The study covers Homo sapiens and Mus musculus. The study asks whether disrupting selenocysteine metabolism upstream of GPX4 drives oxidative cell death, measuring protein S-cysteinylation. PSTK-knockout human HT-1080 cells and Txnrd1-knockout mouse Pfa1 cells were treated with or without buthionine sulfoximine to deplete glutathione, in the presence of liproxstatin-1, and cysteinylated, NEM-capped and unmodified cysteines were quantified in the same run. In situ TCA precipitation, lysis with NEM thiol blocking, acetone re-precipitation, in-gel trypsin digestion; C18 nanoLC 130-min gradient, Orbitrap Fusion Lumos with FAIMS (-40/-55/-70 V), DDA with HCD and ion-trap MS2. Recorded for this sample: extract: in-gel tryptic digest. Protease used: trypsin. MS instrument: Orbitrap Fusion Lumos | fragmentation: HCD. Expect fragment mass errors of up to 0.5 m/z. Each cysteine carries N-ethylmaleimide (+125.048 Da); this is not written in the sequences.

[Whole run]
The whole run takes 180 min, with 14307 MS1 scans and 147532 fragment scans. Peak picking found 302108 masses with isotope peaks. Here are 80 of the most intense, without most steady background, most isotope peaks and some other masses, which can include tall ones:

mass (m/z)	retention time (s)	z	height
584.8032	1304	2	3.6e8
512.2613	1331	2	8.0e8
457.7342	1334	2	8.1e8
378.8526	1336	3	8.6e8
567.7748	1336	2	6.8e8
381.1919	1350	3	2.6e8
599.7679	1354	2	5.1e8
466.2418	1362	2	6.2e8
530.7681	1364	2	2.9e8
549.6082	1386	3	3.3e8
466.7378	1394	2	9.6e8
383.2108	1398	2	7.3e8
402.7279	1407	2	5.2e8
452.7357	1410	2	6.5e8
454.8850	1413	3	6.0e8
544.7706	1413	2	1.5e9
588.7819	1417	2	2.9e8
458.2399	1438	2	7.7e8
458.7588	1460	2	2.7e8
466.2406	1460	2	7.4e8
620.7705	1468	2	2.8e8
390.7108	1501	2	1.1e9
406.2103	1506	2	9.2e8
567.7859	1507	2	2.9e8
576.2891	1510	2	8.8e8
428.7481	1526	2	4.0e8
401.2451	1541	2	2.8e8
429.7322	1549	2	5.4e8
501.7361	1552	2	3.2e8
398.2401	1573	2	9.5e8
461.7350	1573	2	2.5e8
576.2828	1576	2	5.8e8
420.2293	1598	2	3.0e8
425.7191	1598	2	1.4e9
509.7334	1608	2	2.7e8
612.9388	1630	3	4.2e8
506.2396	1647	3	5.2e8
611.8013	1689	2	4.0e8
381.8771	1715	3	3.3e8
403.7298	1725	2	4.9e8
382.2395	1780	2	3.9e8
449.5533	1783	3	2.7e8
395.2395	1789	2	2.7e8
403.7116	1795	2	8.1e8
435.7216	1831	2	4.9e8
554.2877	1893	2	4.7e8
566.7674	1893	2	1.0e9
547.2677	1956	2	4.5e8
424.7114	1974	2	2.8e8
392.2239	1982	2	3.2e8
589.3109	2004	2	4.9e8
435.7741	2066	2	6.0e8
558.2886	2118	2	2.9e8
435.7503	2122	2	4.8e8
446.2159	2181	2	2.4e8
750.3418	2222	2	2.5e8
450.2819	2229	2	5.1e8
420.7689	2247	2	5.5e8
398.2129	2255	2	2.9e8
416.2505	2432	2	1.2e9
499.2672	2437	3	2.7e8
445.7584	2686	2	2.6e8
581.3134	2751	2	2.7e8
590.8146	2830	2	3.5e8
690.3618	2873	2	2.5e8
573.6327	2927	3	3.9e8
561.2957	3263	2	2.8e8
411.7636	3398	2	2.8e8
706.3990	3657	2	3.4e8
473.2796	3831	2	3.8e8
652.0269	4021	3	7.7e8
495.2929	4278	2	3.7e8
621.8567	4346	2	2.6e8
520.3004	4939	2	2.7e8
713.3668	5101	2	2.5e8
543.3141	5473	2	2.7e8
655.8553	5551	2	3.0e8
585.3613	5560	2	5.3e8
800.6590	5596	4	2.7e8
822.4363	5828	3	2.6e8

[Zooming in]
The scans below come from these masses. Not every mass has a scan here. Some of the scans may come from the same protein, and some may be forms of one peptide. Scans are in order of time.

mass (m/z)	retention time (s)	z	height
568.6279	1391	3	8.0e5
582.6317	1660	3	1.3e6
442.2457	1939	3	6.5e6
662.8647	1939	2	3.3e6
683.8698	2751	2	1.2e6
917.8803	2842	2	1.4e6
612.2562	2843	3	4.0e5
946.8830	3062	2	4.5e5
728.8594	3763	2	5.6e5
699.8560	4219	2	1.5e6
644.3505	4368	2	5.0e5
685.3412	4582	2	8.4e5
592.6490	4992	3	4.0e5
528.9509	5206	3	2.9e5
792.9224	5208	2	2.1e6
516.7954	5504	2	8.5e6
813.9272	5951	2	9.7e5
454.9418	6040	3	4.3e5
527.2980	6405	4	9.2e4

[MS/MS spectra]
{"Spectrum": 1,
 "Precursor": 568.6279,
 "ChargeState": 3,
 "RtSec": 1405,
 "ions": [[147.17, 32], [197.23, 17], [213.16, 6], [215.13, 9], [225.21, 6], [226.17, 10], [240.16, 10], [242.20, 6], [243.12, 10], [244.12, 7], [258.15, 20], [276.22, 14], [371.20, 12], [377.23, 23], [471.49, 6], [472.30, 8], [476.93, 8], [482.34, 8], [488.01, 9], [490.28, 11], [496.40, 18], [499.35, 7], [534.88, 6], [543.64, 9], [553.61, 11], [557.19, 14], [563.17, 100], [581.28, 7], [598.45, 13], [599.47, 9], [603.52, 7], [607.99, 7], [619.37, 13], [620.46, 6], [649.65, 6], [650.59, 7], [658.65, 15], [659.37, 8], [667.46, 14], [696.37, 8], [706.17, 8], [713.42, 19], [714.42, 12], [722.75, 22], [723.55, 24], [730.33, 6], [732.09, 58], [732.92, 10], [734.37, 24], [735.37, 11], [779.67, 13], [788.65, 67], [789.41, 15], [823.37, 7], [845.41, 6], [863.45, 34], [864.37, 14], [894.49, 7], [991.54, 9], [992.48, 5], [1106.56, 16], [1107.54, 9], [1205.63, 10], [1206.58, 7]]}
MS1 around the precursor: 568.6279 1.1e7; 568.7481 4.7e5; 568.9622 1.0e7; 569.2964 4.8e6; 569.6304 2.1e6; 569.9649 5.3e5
Fragment ions: 147.17 y1, 276.22 y2, 377.23 y3, 490.28 y4, 619.37 y5, 734.37 y6, 863.45 y7, 991.54 y8, 496.40 y8++, 1106.56 y9, 553.61 y9++, 1205.63 y10, 603.52 y10++, 667.46 y11++, 732.09 y12++, 788.65 y13++, 242.20 b2, 371.20 b3, 499.35 b4, 598.45 b5, 713.42 b6, 543.64 b9++, 607.99 b10++, 258.15 y2-H2O, 472.30 y4-H2O, 845.41 y7-H2O, 225.21 b2-NH3, 482.34 b4-NH3, 581.28 b5-NH3, 696.37 b6-NH3, 476.93 b8-H2O++ or b12+++, 779.67 b13++ or y13-H2O++, 620.46 y5 isotope, 735.37 y6 isotope, 864.37 y7 isotope, 992.48 y8 isotope, 1107.54 y9 isotope, 1206.58 y10 isotope
Shortlist:
1. KIEQVDKEDEITEK: 99%
Source protein: Nucleolar protein 58 (NOP58, Q9Y2X3, Homo sapiens)

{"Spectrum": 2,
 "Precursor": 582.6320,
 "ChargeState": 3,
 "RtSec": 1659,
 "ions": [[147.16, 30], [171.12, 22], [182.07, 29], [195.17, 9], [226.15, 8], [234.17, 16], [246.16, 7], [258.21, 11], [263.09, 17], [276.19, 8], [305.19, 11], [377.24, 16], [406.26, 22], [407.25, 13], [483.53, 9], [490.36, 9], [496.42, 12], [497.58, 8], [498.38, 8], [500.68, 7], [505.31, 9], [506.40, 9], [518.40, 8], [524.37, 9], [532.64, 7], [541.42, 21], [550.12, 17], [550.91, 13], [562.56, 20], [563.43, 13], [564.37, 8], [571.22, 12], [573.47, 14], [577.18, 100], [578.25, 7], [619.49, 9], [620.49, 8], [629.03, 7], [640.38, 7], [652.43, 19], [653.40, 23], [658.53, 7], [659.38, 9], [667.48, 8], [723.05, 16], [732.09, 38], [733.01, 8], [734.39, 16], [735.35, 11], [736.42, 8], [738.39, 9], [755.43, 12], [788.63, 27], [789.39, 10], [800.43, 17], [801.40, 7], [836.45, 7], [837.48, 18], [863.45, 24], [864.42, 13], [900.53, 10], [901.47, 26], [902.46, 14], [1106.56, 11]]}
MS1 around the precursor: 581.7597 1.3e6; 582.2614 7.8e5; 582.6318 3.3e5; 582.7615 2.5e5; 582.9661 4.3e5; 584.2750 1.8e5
Against scan 1, the neutral mass is about 42.01 Da heavier. Shared peaks include that scan's y5, y6, y7, y8++, y9, y11++, y12++ and y13++. Moved by the same mass, divided by the ion's charge: that scan's b4 to 541.42, b5 to 640.38, b6 to 755.43, b10++ to 629.03.
Fragment ions: 147.16 y1, 276.19 y2, 377.24 y3, 490.36 y4, 619.49 y5, 734.39 y6, 863.45 y7, 496.42 y8++, 1106.56 y9, 667.48 y11++, 732.09 y12++, 788.63 y13++, 171.12 b1, 541.42 b4, 640.38 b5, 755.43 b6, 629.03 b10++, 800.43 b13++, 258.21 y2-H2O, 658.53 y11-H2O++, 723.05 y12-H2O++, 738.39 b6-NH3, 864.42 y7 isotope
Shortlist:
1. (ac)-KIEQVDKEDEITEK: 90%
Source protein: Nucleolar protein 58 (NOP58, Q9Y2X3, Homo sapiens)

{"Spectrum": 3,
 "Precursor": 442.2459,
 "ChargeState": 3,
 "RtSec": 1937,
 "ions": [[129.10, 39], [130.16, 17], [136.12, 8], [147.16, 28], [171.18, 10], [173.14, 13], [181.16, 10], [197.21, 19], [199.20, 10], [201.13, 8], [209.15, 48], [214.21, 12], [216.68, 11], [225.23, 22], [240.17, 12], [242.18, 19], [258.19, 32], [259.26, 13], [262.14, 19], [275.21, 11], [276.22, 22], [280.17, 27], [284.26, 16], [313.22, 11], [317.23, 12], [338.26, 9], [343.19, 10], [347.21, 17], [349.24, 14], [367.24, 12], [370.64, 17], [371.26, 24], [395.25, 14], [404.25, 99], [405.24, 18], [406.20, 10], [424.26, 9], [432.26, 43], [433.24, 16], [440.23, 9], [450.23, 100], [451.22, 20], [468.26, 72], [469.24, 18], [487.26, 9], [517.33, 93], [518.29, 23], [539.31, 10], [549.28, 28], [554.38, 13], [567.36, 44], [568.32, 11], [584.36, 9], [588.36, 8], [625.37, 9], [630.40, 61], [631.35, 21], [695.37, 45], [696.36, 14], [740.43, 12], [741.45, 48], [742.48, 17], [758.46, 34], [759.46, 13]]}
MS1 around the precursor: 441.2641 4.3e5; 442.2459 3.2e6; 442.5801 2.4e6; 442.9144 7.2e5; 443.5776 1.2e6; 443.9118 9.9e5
Fragment ions: 147.16 y1, 276.22 y2, 347.21 y3, 404.25 y4, 517.33 y5, 630.40 y6, 758.46 y7, 209.15 b2, 280.17 b3, 367.24 b4, 468.26 b5, 567.36 b6, 284.26 b6++, 695.37 b7, 129.10 y1-H2O, 258.19 y2-H2O, 262.14 b3-H2O, 349.24 b4-H2O, 450.23 b5-H2O, 549.28 b6-H2O, 181.16 a2, 440.23 a5, 405.24 y4 isotope, 451.22 b5-H2O isotope, 469.24 b5 isotope, 518.29 y5 isotope, 568.32 b6 isotope, 631.35 y6 isotope, 696.36 b7 isotope, 759.46 y7 isotope
Shortlist:
1. HAASTVQILGAEK: 99%
Source protein: Nucleolar protein 58 (NOP58, Q9Y2X3, Homo sapiens)

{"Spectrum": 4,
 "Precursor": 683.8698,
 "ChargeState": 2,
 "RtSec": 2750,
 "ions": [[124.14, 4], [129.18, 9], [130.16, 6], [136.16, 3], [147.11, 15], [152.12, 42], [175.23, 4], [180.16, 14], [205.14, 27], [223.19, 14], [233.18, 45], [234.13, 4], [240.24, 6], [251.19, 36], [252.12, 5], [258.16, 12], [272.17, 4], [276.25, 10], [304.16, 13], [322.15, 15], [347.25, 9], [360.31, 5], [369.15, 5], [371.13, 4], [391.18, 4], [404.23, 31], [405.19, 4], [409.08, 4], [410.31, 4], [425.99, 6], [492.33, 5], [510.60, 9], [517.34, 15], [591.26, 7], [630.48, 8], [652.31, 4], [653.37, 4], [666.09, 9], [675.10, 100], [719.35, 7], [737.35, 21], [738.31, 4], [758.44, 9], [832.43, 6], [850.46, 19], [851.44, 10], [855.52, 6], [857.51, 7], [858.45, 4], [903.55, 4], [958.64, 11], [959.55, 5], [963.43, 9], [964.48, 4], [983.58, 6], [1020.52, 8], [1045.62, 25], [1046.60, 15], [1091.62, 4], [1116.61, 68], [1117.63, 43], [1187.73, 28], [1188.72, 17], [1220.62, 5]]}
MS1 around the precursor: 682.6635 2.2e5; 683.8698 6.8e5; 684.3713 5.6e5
Relative to scan 3, the neutral mass is about 42.01 Da heavier. The peaks in common include scan 3's y1, y2, y3, y4, y5, y6 and y7. Moved by the same mass: scan 3's b2 to 251.19, b3 to 322.15, b4 to 409.08, b7 to 737.35.
Fragment ions: 147.11 y1, 276.25 y2, 347.25 y3, 404.23 y4, 517.34 y5, 630.48 y6, 758.44 y7, 857.51 y8, 958.64 y9, 1045.62 y10, 1116.61 y11, 1187.73 y12, 180.16 b1, 251.19 b2, 322.15 b3, 409.08 b4, 737.35 b7, 850.46 b8, 963.43 b9, 1020.52 b10, 1091.62 b11, 1220.62 b12, 129.18 y1-H2O, 258.16 y2-H2O, 233.18 b2-H2O, 304.16 b3-H2O, 391.18 b4-H2O, 492.33 b5-H2O, 591.26 b6-H2O, 719.35 b7-H2O, 832.43 b8-H2O, 152.12 a1, 223.19 a2, 675.10 precursor-H2O++, 405.19 y4 isotope, 738.31 b7 isotope, 851.44 b8 isotope, 858.45 y8 isotope, 959.55 y9 isotope, 964.48 b9 isotope, 1046.60 y10 isotope, 1117.63 y11 isotope, 1188.72 y12 isotope
Shortlist:
1. (ac)-HAASTVQILGAEK: 75%
Source protein: Nucleolar protein 58 (NOP58, Q9Y2X3, Homo sapiens), if the peptide is right

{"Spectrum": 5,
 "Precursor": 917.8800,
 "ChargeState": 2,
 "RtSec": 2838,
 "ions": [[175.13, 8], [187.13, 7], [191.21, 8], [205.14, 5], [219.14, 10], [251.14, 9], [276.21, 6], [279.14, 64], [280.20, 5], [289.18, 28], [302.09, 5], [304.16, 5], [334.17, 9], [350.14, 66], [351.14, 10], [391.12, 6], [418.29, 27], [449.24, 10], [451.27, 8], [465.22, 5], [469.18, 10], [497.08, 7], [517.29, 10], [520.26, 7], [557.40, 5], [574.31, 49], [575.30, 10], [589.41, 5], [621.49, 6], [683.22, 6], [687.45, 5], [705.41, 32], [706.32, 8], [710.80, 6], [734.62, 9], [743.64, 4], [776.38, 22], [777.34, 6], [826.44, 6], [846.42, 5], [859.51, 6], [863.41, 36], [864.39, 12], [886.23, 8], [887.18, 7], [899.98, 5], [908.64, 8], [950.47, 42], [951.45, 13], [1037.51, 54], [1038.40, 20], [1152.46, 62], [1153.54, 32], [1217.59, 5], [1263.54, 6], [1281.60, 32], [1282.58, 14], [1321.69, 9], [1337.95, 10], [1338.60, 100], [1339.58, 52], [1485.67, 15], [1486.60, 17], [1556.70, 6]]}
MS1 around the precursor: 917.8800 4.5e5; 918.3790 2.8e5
Fragment ions: 175.13 y1, 289.18 y2, 418.29 y3, 517.29 y4, 574.31 y5, 705.41 y6, 776.38 y7, 863.41 y8, 950.47 y9, 1037.51 y10, 1152.46 y11, 1281.60 y12, 1338.60 y13, 1485.67 y14, 743.64 y14++, 1556.70 y15, 279.14 b2, 350.14 b3, 683.22 b6, 557.40 y5-NH3, 687.45 y6-H2O, 846.42 y8-NH3, 1263.54 y12-H2O, 251.14 a2, 469.18 a4, 351.14 b3 isotope, 575.30 y5 isotope, 706.32 y6 isotope, 777.34 y7 isotope, 864.39 y8 isotope, 951.45 y9 isotope, 1038.40 y10 isotope, 1153.54 y11 isotope, 1282.58 y12 isotope, 1339.58 y13 isotope, 1486.60 y14 isotope
Shortlist:
1. YDAFGEDSSSAMGVENR: 99%
Source protein: Nucleolar protein 58 (NOP58, Q9Y2X3, Homo sapiens)

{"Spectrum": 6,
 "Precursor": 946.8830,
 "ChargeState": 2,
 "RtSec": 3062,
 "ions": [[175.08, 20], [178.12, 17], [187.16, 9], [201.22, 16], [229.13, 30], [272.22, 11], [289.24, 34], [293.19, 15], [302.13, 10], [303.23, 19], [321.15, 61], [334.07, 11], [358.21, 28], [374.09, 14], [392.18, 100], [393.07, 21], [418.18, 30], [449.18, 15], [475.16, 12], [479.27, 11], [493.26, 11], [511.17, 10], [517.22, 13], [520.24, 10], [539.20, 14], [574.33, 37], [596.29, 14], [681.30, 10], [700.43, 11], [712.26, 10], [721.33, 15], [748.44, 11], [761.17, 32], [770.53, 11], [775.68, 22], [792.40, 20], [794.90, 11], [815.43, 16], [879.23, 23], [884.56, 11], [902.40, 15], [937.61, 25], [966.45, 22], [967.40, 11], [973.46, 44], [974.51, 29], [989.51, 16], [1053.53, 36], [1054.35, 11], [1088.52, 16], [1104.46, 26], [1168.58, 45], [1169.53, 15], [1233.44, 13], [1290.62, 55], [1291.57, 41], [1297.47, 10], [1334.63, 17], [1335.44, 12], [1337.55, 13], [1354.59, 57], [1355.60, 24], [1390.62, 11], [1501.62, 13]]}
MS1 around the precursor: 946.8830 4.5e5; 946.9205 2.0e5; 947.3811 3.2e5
Relative to scan 5, the neutral mass is about 58.01 Da heavier. The peaks in common include scan 5's y1, y2, y3, y4 and y5.
Fragment ions: 175.08 y1, 289.24 y2, 418.18 y3, 517.22 y4, 574.33 y5, 721.33 y6, 792.40 y7, 966.45 y9, 1053.53 y10, 1168.58 y11, 1297.47 y12, 1354.59 y13, 1501.62 y14, 321.15 b2, 392.18 b3, 539.20 b4, 596.29 b5, 272.22 y2-NH3, 1337.55 y13-NH3, 374.09 b3-H2O, 178.12 a1, 293.19 a2, 511.17 a4, 393.07 b3 isotope, 967.40 y9 isotope, 1054.35 y10 isotope, 1169.53 y11 isotope, 1355.60 y13 isotope
Shortlist:
1. (ac)-YDAFGEDSSSAM(ox)GVENR: 85%
Source protein: Nucleolar protein 58 (NOP58, Q9Y2X3, Homo sapiens)

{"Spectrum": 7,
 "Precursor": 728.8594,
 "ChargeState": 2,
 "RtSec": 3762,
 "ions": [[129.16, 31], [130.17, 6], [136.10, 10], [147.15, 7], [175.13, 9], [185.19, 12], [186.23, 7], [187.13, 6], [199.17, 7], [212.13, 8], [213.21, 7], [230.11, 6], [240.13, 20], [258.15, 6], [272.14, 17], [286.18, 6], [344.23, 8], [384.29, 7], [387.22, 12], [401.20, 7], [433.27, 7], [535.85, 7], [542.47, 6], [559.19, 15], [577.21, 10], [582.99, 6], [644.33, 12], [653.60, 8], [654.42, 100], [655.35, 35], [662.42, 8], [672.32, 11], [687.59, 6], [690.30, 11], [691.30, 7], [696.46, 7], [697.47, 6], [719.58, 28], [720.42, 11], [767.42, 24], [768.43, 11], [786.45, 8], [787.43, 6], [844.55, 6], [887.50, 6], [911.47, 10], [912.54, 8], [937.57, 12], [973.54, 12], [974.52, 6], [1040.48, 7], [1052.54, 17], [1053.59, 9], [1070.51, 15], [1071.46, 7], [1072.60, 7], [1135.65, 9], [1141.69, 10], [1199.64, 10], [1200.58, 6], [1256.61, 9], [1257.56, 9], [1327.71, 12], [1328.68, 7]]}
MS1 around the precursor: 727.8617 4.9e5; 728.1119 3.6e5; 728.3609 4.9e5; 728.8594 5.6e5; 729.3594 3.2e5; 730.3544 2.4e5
Fragment ions: 175.13 y1, 272.14 y2, 401.20 y3, 654.42 y6, 767.42 y7, 937.57 y9, 1052.54 y10, 1199.64 y11, 1327.71 y12, 258.15 b2, 577.21 b5, 690.30 b6, 240.13 b2-H2O, 387.22 b3-H2O, 559.19 b5-H2O, 672.32 b6-H2O, 786.45 b7-NH3, 230.11 a2, 655.35 y6 isotope, 768.43 y7 isotope, 1053.59 y10 isotope, 1200.58 y11 isotope, 1328.68 y12 isotope
Shortlist:
1. (ac)-SQM(ox)DGLIPGVEPR: 70%
Source protein: Nucleolar protein 58 (NOP58, Q9Y2X3, Homo sapiens), if the peptide is right

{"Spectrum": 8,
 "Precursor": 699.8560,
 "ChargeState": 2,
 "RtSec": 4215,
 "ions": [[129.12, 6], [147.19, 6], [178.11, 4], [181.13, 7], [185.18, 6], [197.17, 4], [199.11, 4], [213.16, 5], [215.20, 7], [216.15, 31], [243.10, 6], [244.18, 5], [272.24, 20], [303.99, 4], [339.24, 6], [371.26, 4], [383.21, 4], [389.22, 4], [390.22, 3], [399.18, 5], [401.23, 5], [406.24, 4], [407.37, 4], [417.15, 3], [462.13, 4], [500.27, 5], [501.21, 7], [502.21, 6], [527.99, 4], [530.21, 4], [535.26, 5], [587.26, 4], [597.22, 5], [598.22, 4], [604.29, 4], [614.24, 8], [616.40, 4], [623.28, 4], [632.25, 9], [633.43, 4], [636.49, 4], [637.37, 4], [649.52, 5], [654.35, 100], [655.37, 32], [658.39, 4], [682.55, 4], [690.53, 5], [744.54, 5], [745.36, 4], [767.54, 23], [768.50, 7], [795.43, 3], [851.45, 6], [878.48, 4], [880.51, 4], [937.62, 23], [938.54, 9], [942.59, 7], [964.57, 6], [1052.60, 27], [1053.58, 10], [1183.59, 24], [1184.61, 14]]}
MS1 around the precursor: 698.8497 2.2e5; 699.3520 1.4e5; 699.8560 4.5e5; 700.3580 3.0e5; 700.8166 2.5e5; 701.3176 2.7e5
Fragment ions: 272.24 y2, 401.23 y3, 500.27 y4, 654.35 y6, 767.54 y7, 880.51 y8, 937.62 y9, 1052.60 y10, 1183.59 y11, 216.15 b2, 462.13 b4, 632.25 b6, 745.36 b7, 383.21 y3-H2O, 637.37 y6-NH3, 199.11 b2-NH3, 501.21 b5-H2O, 614.24 b6-H2O, 604.29 a6, 633.43 b6 isotope, 655.37 y6 isotope, 768.50 y7 isotope, 938.54 y9 isotope, 1053.58 y10 isotope, 1184.61 y11 isotope
Shortlist:
1. SQMDGLIPGVEPR: 99%
Source protein: Nucleolar protein 58 (NOP58, Q9Y2X3, Homo sapiens)

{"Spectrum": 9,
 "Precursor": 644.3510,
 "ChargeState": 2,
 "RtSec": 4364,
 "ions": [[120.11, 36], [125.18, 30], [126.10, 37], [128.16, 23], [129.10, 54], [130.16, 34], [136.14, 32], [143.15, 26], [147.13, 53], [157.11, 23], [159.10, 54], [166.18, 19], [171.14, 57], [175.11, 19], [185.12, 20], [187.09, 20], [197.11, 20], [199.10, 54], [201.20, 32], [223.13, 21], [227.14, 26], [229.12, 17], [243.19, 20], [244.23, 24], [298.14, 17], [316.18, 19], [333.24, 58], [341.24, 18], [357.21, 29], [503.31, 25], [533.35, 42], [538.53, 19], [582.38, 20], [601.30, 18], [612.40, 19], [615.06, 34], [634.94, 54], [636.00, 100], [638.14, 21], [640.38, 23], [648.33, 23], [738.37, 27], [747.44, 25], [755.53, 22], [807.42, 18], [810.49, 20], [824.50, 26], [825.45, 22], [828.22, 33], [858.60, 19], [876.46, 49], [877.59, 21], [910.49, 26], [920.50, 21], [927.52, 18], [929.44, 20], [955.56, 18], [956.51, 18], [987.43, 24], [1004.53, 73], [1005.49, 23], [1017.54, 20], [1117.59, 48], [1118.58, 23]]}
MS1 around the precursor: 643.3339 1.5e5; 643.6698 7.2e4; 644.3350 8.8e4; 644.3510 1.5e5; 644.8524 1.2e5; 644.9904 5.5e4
Fragment ions: 147.13 y1, 333.24 y2, 533.35 y4, 648.33 y5, 747.44 y6, 876.46 y7, 1004.53 y8, 1117.59 y9, 171.14 b1, 640.38 b5, 755.53 b6, 955.56 b8, 129.10 y1-H2O, 316.18 y2-NH3, 738.37 b6-NH3, 824.50 b7-H2O, 143.15 a1, 612.40 a5, 927.52 a8, 159.10 imm. W, 877.59 y7 isotope, 1005.49 y8 isotope, 1118.58 y9 isotope
Shortlist:
1. (ac)-KLQEVDSLWK: 90%
Source protein: Nucleolar protein 58 (NOP58, Q9Y2X3, Homo sapiens)

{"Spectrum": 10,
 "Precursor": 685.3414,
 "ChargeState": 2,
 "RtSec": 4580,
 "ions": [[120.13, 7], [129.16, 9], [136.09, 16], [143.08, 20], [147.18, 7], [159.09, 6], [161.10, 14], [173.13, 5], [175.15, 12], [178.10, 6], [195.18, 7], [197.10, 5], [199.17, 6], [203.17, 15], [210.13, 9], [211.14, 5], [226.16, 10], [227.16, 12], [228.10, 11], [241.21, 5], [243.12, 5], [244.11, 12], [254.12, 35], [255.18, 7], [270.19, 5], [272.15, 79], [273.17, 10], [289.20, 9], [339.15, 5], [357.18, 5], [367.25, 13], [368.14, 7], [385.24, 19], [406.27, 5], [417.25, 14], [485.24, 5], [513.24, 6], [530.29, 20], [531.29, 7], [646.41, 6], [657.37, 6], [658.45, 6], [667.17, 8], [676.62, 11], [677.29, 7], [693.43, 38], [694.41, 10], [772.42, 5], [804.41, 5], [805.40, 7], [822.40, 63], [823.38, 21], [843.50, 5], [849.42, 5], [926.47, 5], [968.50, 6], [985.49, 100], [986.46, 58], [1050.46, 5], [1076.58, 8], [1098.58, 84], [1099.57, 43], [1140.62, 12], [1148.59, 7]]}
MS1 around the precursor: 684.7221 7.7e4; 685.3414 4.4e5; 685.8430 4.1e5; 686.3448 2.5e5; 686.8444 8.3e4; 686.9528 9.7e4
Fragment ions: 175.15 y1, 289.20 y2, 417.25 y3, 693.43 y5, 822.40 y6, 985.49 y7, 1098.58 y8, 272.15 b2, 385.24 b3, 677.29 b5, 513.24 y4-NH3, 804.41 y6-H2O, 805.40 y6-NH3, 968.50 y7-NH3, 254.12 b2-H2O, 367.25 b3-H2O, 244.11 a2, 357.18 a3, 530.29 y4 or b4-H2O, 676.62 precursor-H2O++, 136.09 imm. Y, 694.41 y5 isotope, 986.46 y7 isotope, 1099.57 y8 isotope
Shortlist:
1. (ac)-TQLYEYLQNR: 70%
Source protein: Nucleolar protein 58 (NOP58, Q9Y2X3, Homo sapiens), if the peptide is right

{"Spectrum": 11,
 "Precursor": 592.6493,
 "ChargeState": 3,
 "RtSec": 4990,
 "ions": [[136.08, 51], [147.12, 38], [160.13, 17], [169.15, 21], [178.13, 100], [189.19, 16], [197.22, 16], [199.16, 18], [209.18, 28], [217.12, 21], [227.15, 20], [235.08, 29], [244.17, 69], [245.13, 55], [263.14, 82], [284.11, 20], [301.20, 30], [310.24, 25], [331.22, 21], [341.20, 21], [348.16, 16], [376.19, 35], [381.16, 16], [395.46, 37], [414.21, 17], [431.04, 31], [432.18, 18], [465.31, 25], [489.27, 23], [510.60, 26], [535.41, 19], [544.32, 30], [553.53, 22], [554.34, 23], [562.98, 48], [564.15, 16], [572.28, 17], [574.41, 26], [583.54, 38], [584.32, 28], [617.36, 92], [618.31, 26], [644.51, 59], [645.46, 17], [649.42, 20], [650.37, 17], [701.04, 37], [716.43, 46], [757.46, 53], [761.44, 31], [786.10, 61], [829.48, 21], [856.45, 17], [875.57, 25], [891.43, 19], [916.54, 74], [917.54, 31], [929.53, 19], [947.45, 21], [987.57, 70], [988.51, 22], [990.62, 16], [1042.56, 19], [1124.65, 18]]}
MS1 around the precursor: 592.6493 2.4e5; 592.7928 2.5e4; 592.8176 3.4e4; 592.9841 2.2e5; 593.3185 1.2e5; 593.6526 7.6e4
Fragment ions: 147.12 y1, 244.17 y2, 331.22 y3, 617.36 y6, 716.43 y7, 829.48 y8, 916.54 y9, 987.57 y10, 1124.65 y11, 562.98 y11++, 644.51 y12++, 701.04 y13++, 757.46 y14++, 786.10 y15++, 263.14 b2, 376.19 b3, 489.27 b4, 395.46 b6++, 431.04 b7++, 947.45 b8, 227.15 y2-NH3, 414.21 y4-H2O, 465.31 b8-H2O++, 1042.56 b9-H2O, 178.13 a1, 235.08 a2, 348.16 a3, 136.08 imm. Y, 618.31 y6 isotope, 917.54 y9 isotope, 988.51 y10 isotope
Shortlist:
1. (ac)-YGLIYHASLVGQTSPK: 80%
Source protein: Nucleolar protein 58 (NOP58, Q9Y2X3, Homo sapiens), if the peptide is right

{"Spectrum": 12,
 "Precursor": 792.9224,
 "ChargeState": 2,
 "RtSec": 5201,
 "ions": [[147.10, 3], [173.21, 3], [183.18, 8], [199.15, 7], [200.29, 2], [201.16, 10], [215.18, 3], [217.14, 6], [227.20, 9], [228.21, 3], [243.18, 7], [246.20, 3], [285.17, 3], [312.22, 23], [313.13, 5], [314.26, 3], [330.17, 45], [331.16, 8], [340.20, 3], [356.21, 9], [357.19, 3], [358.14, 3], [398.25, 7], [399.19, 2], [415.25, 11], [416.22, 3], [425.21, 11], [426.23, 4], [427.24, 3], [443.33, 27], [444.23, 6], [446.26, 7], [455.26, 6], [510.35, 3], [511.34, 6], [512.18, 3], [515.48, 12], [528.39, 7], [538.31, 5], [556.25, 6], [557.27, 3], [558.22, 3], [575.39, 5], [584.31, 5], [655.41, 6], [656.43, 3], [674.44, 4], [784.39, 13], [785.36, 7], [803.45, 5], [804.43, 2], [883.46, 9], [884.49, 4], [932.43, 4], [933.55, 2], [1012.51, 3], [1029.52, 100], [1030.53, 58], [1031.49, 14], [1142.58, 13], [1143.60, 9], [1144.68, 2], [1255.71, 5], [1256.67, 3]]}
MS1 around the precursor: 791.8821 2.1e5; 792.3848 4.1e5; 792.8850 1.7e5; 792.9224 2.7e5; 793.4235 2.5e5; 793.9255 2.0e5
Fragment ions: 147.10 y1, 246.20 y2, 446.26 y4, 575.39 y5, 674.44 y6, 803.45 y7, 932.43 y8, 1029.52 y9, 515.48 y9++, 1142.58 y10, 1255.71 y11, 201.16 b2, 330.17 b3, 443.33 b4, 556.25 b5, 358.14 y3-NH3, 558.22 y5-NH3, 1012.51 y9-NH3, 183.18 b2-H2O, 312.22 b3-H2O, 425.21 b4-H2O, 538.31 b5-H2O, 173.21 a2, 415.25 a4, 528.39 a5, 883.46 a8, 444.23 b4 isotope, 804.43 y7 isotope, 933.55 y8 isotope, 1030.53 y9 isotope, 1143.60 y10 isotope, 1256.67 y11 isotope
Shortlist:
1. LSELLPEEVEAEVK: 99%
Source protein: Nucleolar protein 58 (NOP58, Q9Y2X3, Homo sapiens)

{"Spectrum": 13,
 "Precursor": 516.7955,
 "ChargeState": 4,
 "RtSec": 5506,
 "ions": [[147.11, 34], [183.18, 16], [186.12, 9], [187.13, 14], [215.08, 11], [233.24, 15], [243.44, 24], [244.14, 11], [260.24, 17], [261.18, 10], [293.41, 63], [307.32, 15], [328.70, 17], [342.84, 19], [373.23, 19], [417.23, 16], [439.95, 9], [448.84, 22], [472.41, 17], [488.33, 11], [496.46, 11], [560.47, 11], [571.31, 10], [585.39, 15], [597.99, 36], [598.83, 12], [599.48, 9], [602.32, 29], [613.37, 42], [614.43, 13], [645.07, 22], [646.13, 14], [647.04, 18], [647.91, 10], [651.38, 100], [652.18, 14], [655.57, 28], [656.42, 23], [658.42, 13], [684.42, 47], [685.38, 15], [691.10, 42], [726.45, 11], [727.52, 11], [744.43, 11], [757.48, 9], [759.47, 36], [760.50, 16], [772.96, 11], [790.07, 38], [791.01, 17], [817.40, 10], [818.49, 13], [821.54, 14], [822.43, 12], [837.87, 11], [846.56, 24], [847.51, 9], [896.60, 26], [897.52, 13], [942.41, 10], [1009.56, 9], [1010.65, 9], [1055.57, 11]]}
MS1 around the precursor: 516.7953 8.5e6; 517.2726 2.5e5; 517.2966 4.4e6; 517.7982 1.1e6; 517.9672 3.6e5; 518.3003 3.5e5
Fragment ions: 147.11 y1, 260.24 y2, 373.23 y3, 187.13 y3++, 488.33 y4, 658.42 y6, 759.47 y7, 896.60 y8, 448.84 y8++, 1009.56 y9, 597.99 y11++, 655.57 y12++, 691.10 y13++, 726.45 y14++, 651.38 y18+++, 417.23 b3, 613.37 b5, 307.32 b5++, 684.42 b6, 342.84 b6++, 1055.57 b10, 846.56 b16++, 233.24 a2, 602.32 y17+++ or b17+++, 614.43 b5 isotope, 685.38 b6 isotope, 897.52 y8 isotope
Shortlist:
1. LFRPVAADGQLHTLGDLLK: 99%
Source protein: Autophagy protein 5 (ATG5, Q9H1Y0, Homo sapiens)

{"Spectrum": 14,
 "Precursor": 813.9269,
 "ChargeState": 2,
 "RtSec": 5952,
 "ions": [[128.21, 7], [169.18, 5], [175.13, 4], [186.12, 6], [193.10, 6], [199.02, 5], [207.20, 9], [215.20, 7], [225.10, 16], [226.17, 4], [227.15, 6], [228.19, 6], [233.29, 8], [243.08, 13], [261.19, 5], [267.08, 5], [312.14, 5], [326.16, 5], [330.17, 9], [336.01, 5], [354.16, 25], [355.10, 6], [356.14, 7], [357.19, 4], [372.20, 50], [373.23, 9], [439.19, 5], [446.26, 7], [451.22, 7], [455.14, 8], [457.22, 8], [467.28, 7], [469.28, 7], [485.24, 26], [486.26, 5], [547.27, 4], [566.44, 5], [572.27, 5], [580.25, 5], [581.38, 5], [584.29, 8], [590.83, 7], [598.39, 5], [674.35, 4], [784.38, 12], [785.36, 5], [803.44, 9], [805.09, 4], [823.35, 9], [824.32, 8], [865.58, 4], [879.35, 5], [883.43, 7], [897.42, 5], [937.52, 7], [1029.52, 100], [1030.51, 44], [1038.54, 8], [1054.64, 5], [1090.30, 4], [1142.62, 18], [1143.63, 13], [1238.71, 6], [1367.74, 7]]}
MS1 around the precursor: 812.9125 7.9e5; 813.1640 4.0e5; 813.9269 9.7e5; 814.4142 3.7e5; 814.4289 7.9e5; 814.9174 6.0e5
Compared with scan 12, the neutral mass is about 42.01 Da heavier. Shared peaks include that scan's y4, y6, y7, y9 and y10. Moved by the same mass: that scan's b2 to 243.08, b3 to 372.20, b4 to 485.24, b5 to 598.39.
Fragment ions: 446.26 y4, 674.35 y6, 803.44 y7, 1029.52 y9, 1142.62 y10, 243.08 b2, 372.20 b3, 485.24 b4, 598.39 b5, 1238.71 y11-NH3, 1367.74 y12-NH3, 225.10 b2-H2O, 354.16 b3-H2O, 467.28 b4-H2O, 580.25 b5-H2O, 128.21 a1, 215.20 a2, 457.22 a4, 805.09 precursor-H2O++, 355.10 b3-H2O isotope, 373.23 b3 isotope, 486.26 b4 isotope, 1030.51 y9 isotope, 1143.63 y10 isotope
Shortlist:
1. (ac)-LSELLPEEVEAEVK: 70%
Source protein: Nucleolar protein 58 (NOP58, Q9Y2X3, Homo sapiens), if the peptide is right

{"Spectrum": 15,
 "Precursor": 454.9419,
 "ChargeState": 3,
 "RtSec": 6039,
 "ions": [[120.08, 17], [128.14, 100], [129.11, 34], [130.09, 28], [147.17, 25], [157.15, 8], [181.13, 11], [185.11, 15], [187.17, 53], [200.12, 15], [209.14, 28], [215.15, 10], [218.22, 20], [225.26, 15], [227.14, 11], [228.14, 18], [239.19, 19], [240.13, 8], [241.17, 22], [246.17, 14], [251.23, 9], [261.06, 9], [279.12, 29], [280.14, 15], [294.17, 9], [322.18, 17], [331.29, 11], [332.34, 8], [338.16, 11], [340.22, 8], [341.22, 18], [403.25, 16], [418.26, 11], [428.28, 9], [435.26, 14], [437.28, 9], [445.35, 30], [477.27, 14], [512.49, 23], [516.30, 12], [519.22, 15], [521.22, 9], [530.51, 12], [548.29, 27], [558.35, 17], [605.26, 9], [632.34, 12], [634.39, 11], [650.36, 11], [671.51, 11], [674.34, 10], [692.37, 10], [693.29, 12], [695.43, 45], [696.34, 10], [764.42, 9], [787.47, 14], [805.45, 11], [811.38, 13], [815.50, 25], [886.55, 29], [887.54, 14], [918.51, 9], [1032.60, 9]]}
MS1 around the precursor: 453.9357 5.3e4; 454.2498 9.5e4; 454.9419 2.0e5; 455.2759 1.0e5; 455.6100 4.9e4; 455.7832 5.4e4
Fragment ions: 147.17 y1, 218.22 y2, 331.29 y3, 445.35 y4, 558.35 y5, 671.51 y6, 815.50 y8, 886.55 y9, 512.49 y10++, 340.22 b3, 477.27 b4, 239.19 b4++, 548.29 b5, 605.26 b6, 692.37 b7, 805.45 b8, 918.51 b9, 1032.60 b10, 200.12 y2-H2O, 428.28 y4-NH3, 251.23 b2-H2O, 322.18 b3-H2O, 294.17 b6-H2O++, 674.34 b7-H2O, 787.47 b8-H2O, 128.14 a1, 241.17 a2, 887.54 y9 isotope
Shortlist:
1. (ac)-LIAHAGSLLNLAK: 40%
Source protein: Nucleolar protein 58 (NOP58, Q9Y2X3, Homo sapiens), if the peptide is right

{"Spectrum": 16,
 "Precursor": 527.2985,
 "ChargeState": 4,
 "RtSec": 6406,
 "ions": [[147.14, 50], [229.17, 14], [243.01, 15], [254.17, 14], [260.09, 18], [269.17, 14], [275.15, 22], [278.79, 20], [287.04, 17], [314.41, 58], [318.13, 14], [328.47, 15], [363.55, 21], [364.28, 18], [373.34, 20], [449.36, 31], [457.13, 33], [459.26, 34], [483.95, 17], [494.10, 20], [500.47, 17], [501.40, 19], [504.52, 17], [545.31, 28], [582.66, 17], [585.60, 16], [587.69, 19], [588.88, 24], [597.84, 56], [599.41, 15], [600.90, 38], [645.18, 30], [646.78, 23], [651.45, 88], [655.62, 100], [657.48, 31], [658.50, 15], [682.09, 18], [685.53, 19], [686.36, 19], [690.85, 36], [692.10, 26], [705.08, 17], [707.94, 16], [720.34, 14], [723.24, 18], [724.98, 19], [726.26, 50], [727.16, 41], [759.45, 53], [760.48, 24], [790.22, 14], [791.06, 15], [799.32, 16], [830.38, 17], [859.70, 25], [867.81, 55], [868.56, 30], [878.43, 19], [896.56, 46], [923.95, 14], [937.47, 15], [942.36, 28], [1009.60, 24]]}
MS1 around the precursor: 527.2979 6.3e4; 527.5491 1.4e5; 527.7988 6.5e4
Compared with scan 13, this peptide measures about 42.01 Da heavier. Recurring here: that scan's y7, y8, y9, y11++, y12++, y13++, y14++ and y18+++. Shifted by that mass, divided by the ion's charge: that scan's b3 to 459.26, b5++ to 328.47, b16++ to 867.81.
Fragment ions: 147.14 y1, 260.09 y2, 373.34 y3, 545.31 y5, 759.45 y7, 896.56 y8, 1009.60 y9, 597.84 y11++, 655.62 y12++, 690.85 y13++, 726.26 y14++, 651.45 y18+++, 459.26 b3, 278.79 b4++, 328.47 b5++, 724.98 b13++, 867.81 b16++, 923.95 b17++, 275.15 a2, 760.48 y7 isotope
Shortlist:
1. (ac)-LFRPVAADGQLHTLGDLLK: 85%
Source protein: Autophagy protein 5 (ATG5, Q9H1Y0, Homo sapiens)

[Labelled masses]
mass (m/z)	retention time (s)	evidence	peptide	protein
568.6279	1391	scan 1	KIEQVDKEDEITEK	NOP58
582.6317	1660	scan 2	(ac)-KIEQVDKEDEITEK	NOP58
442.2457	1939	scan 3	HAASTVQILGAEK	NOP58
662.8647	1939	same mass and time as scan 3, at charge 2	HAASTVQILGAEK	NOP58
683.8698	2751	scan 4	(ac)-HAASTVQILGAEK (uncertain)	NOP58, if the peptide is right
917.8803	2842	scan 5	YDAFGEDSSSAMGVENR	NOP58
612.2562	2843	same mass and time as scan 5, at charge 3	YDAFGEDSSSAMGVENR	NOP58
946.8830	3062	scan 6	(ac)-YDAFGEDSSSAM(ox)GVENR	NOP58
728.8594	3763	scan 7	(ac)-SQM(ox)DGLIPGVEPR (uncertain)	NOP58, if the peptide is right
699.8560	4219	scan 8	SQMDGLIPGVEPR	NOP58
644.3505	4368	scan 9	(ac)-KLQEVDSLWK	NOP58
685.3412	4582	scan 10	(ac)-TQLYEYLQNR (uncertain)	NOP58, if the peptide is right
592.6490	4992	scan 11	(ac)-YGLIYHASLVGQTSPK (uncertain)	NOP58, if the peptide is right
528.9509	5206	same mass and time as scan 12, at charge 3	LSELLPEEVEAEVK	NOP58
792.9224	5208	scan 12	LSELLPEEVEAEVK	NOP58
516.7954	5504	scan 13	LFRPVAADGQLHTLGDLLK	ATG5
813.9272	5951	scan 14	(ac)-LSELLPEEVEAEVK (uncertain)	NOP58, if the peptide is right
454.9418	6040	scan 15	(ac)-LIAHAGSLLNLAK (only a guess)	NOP58, if the peptide is right
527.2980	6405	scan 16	(ac)-LFRPVAADGQLHTLGDLLK	ATG5

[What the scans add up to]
- Scans 1, 2, 3, 5, 6, 8, 9 and 12: 6 peptides of Nucleolar protein 58 (NOP58, Q9Y2X3, Homo sapiens). These scans cover residues 21-30, 121-133, 222-235, 311-323, 372-388 and 444-457 of its 529 residues. Scans 4, 7, 10, 11, 14 and 15 may belong here too.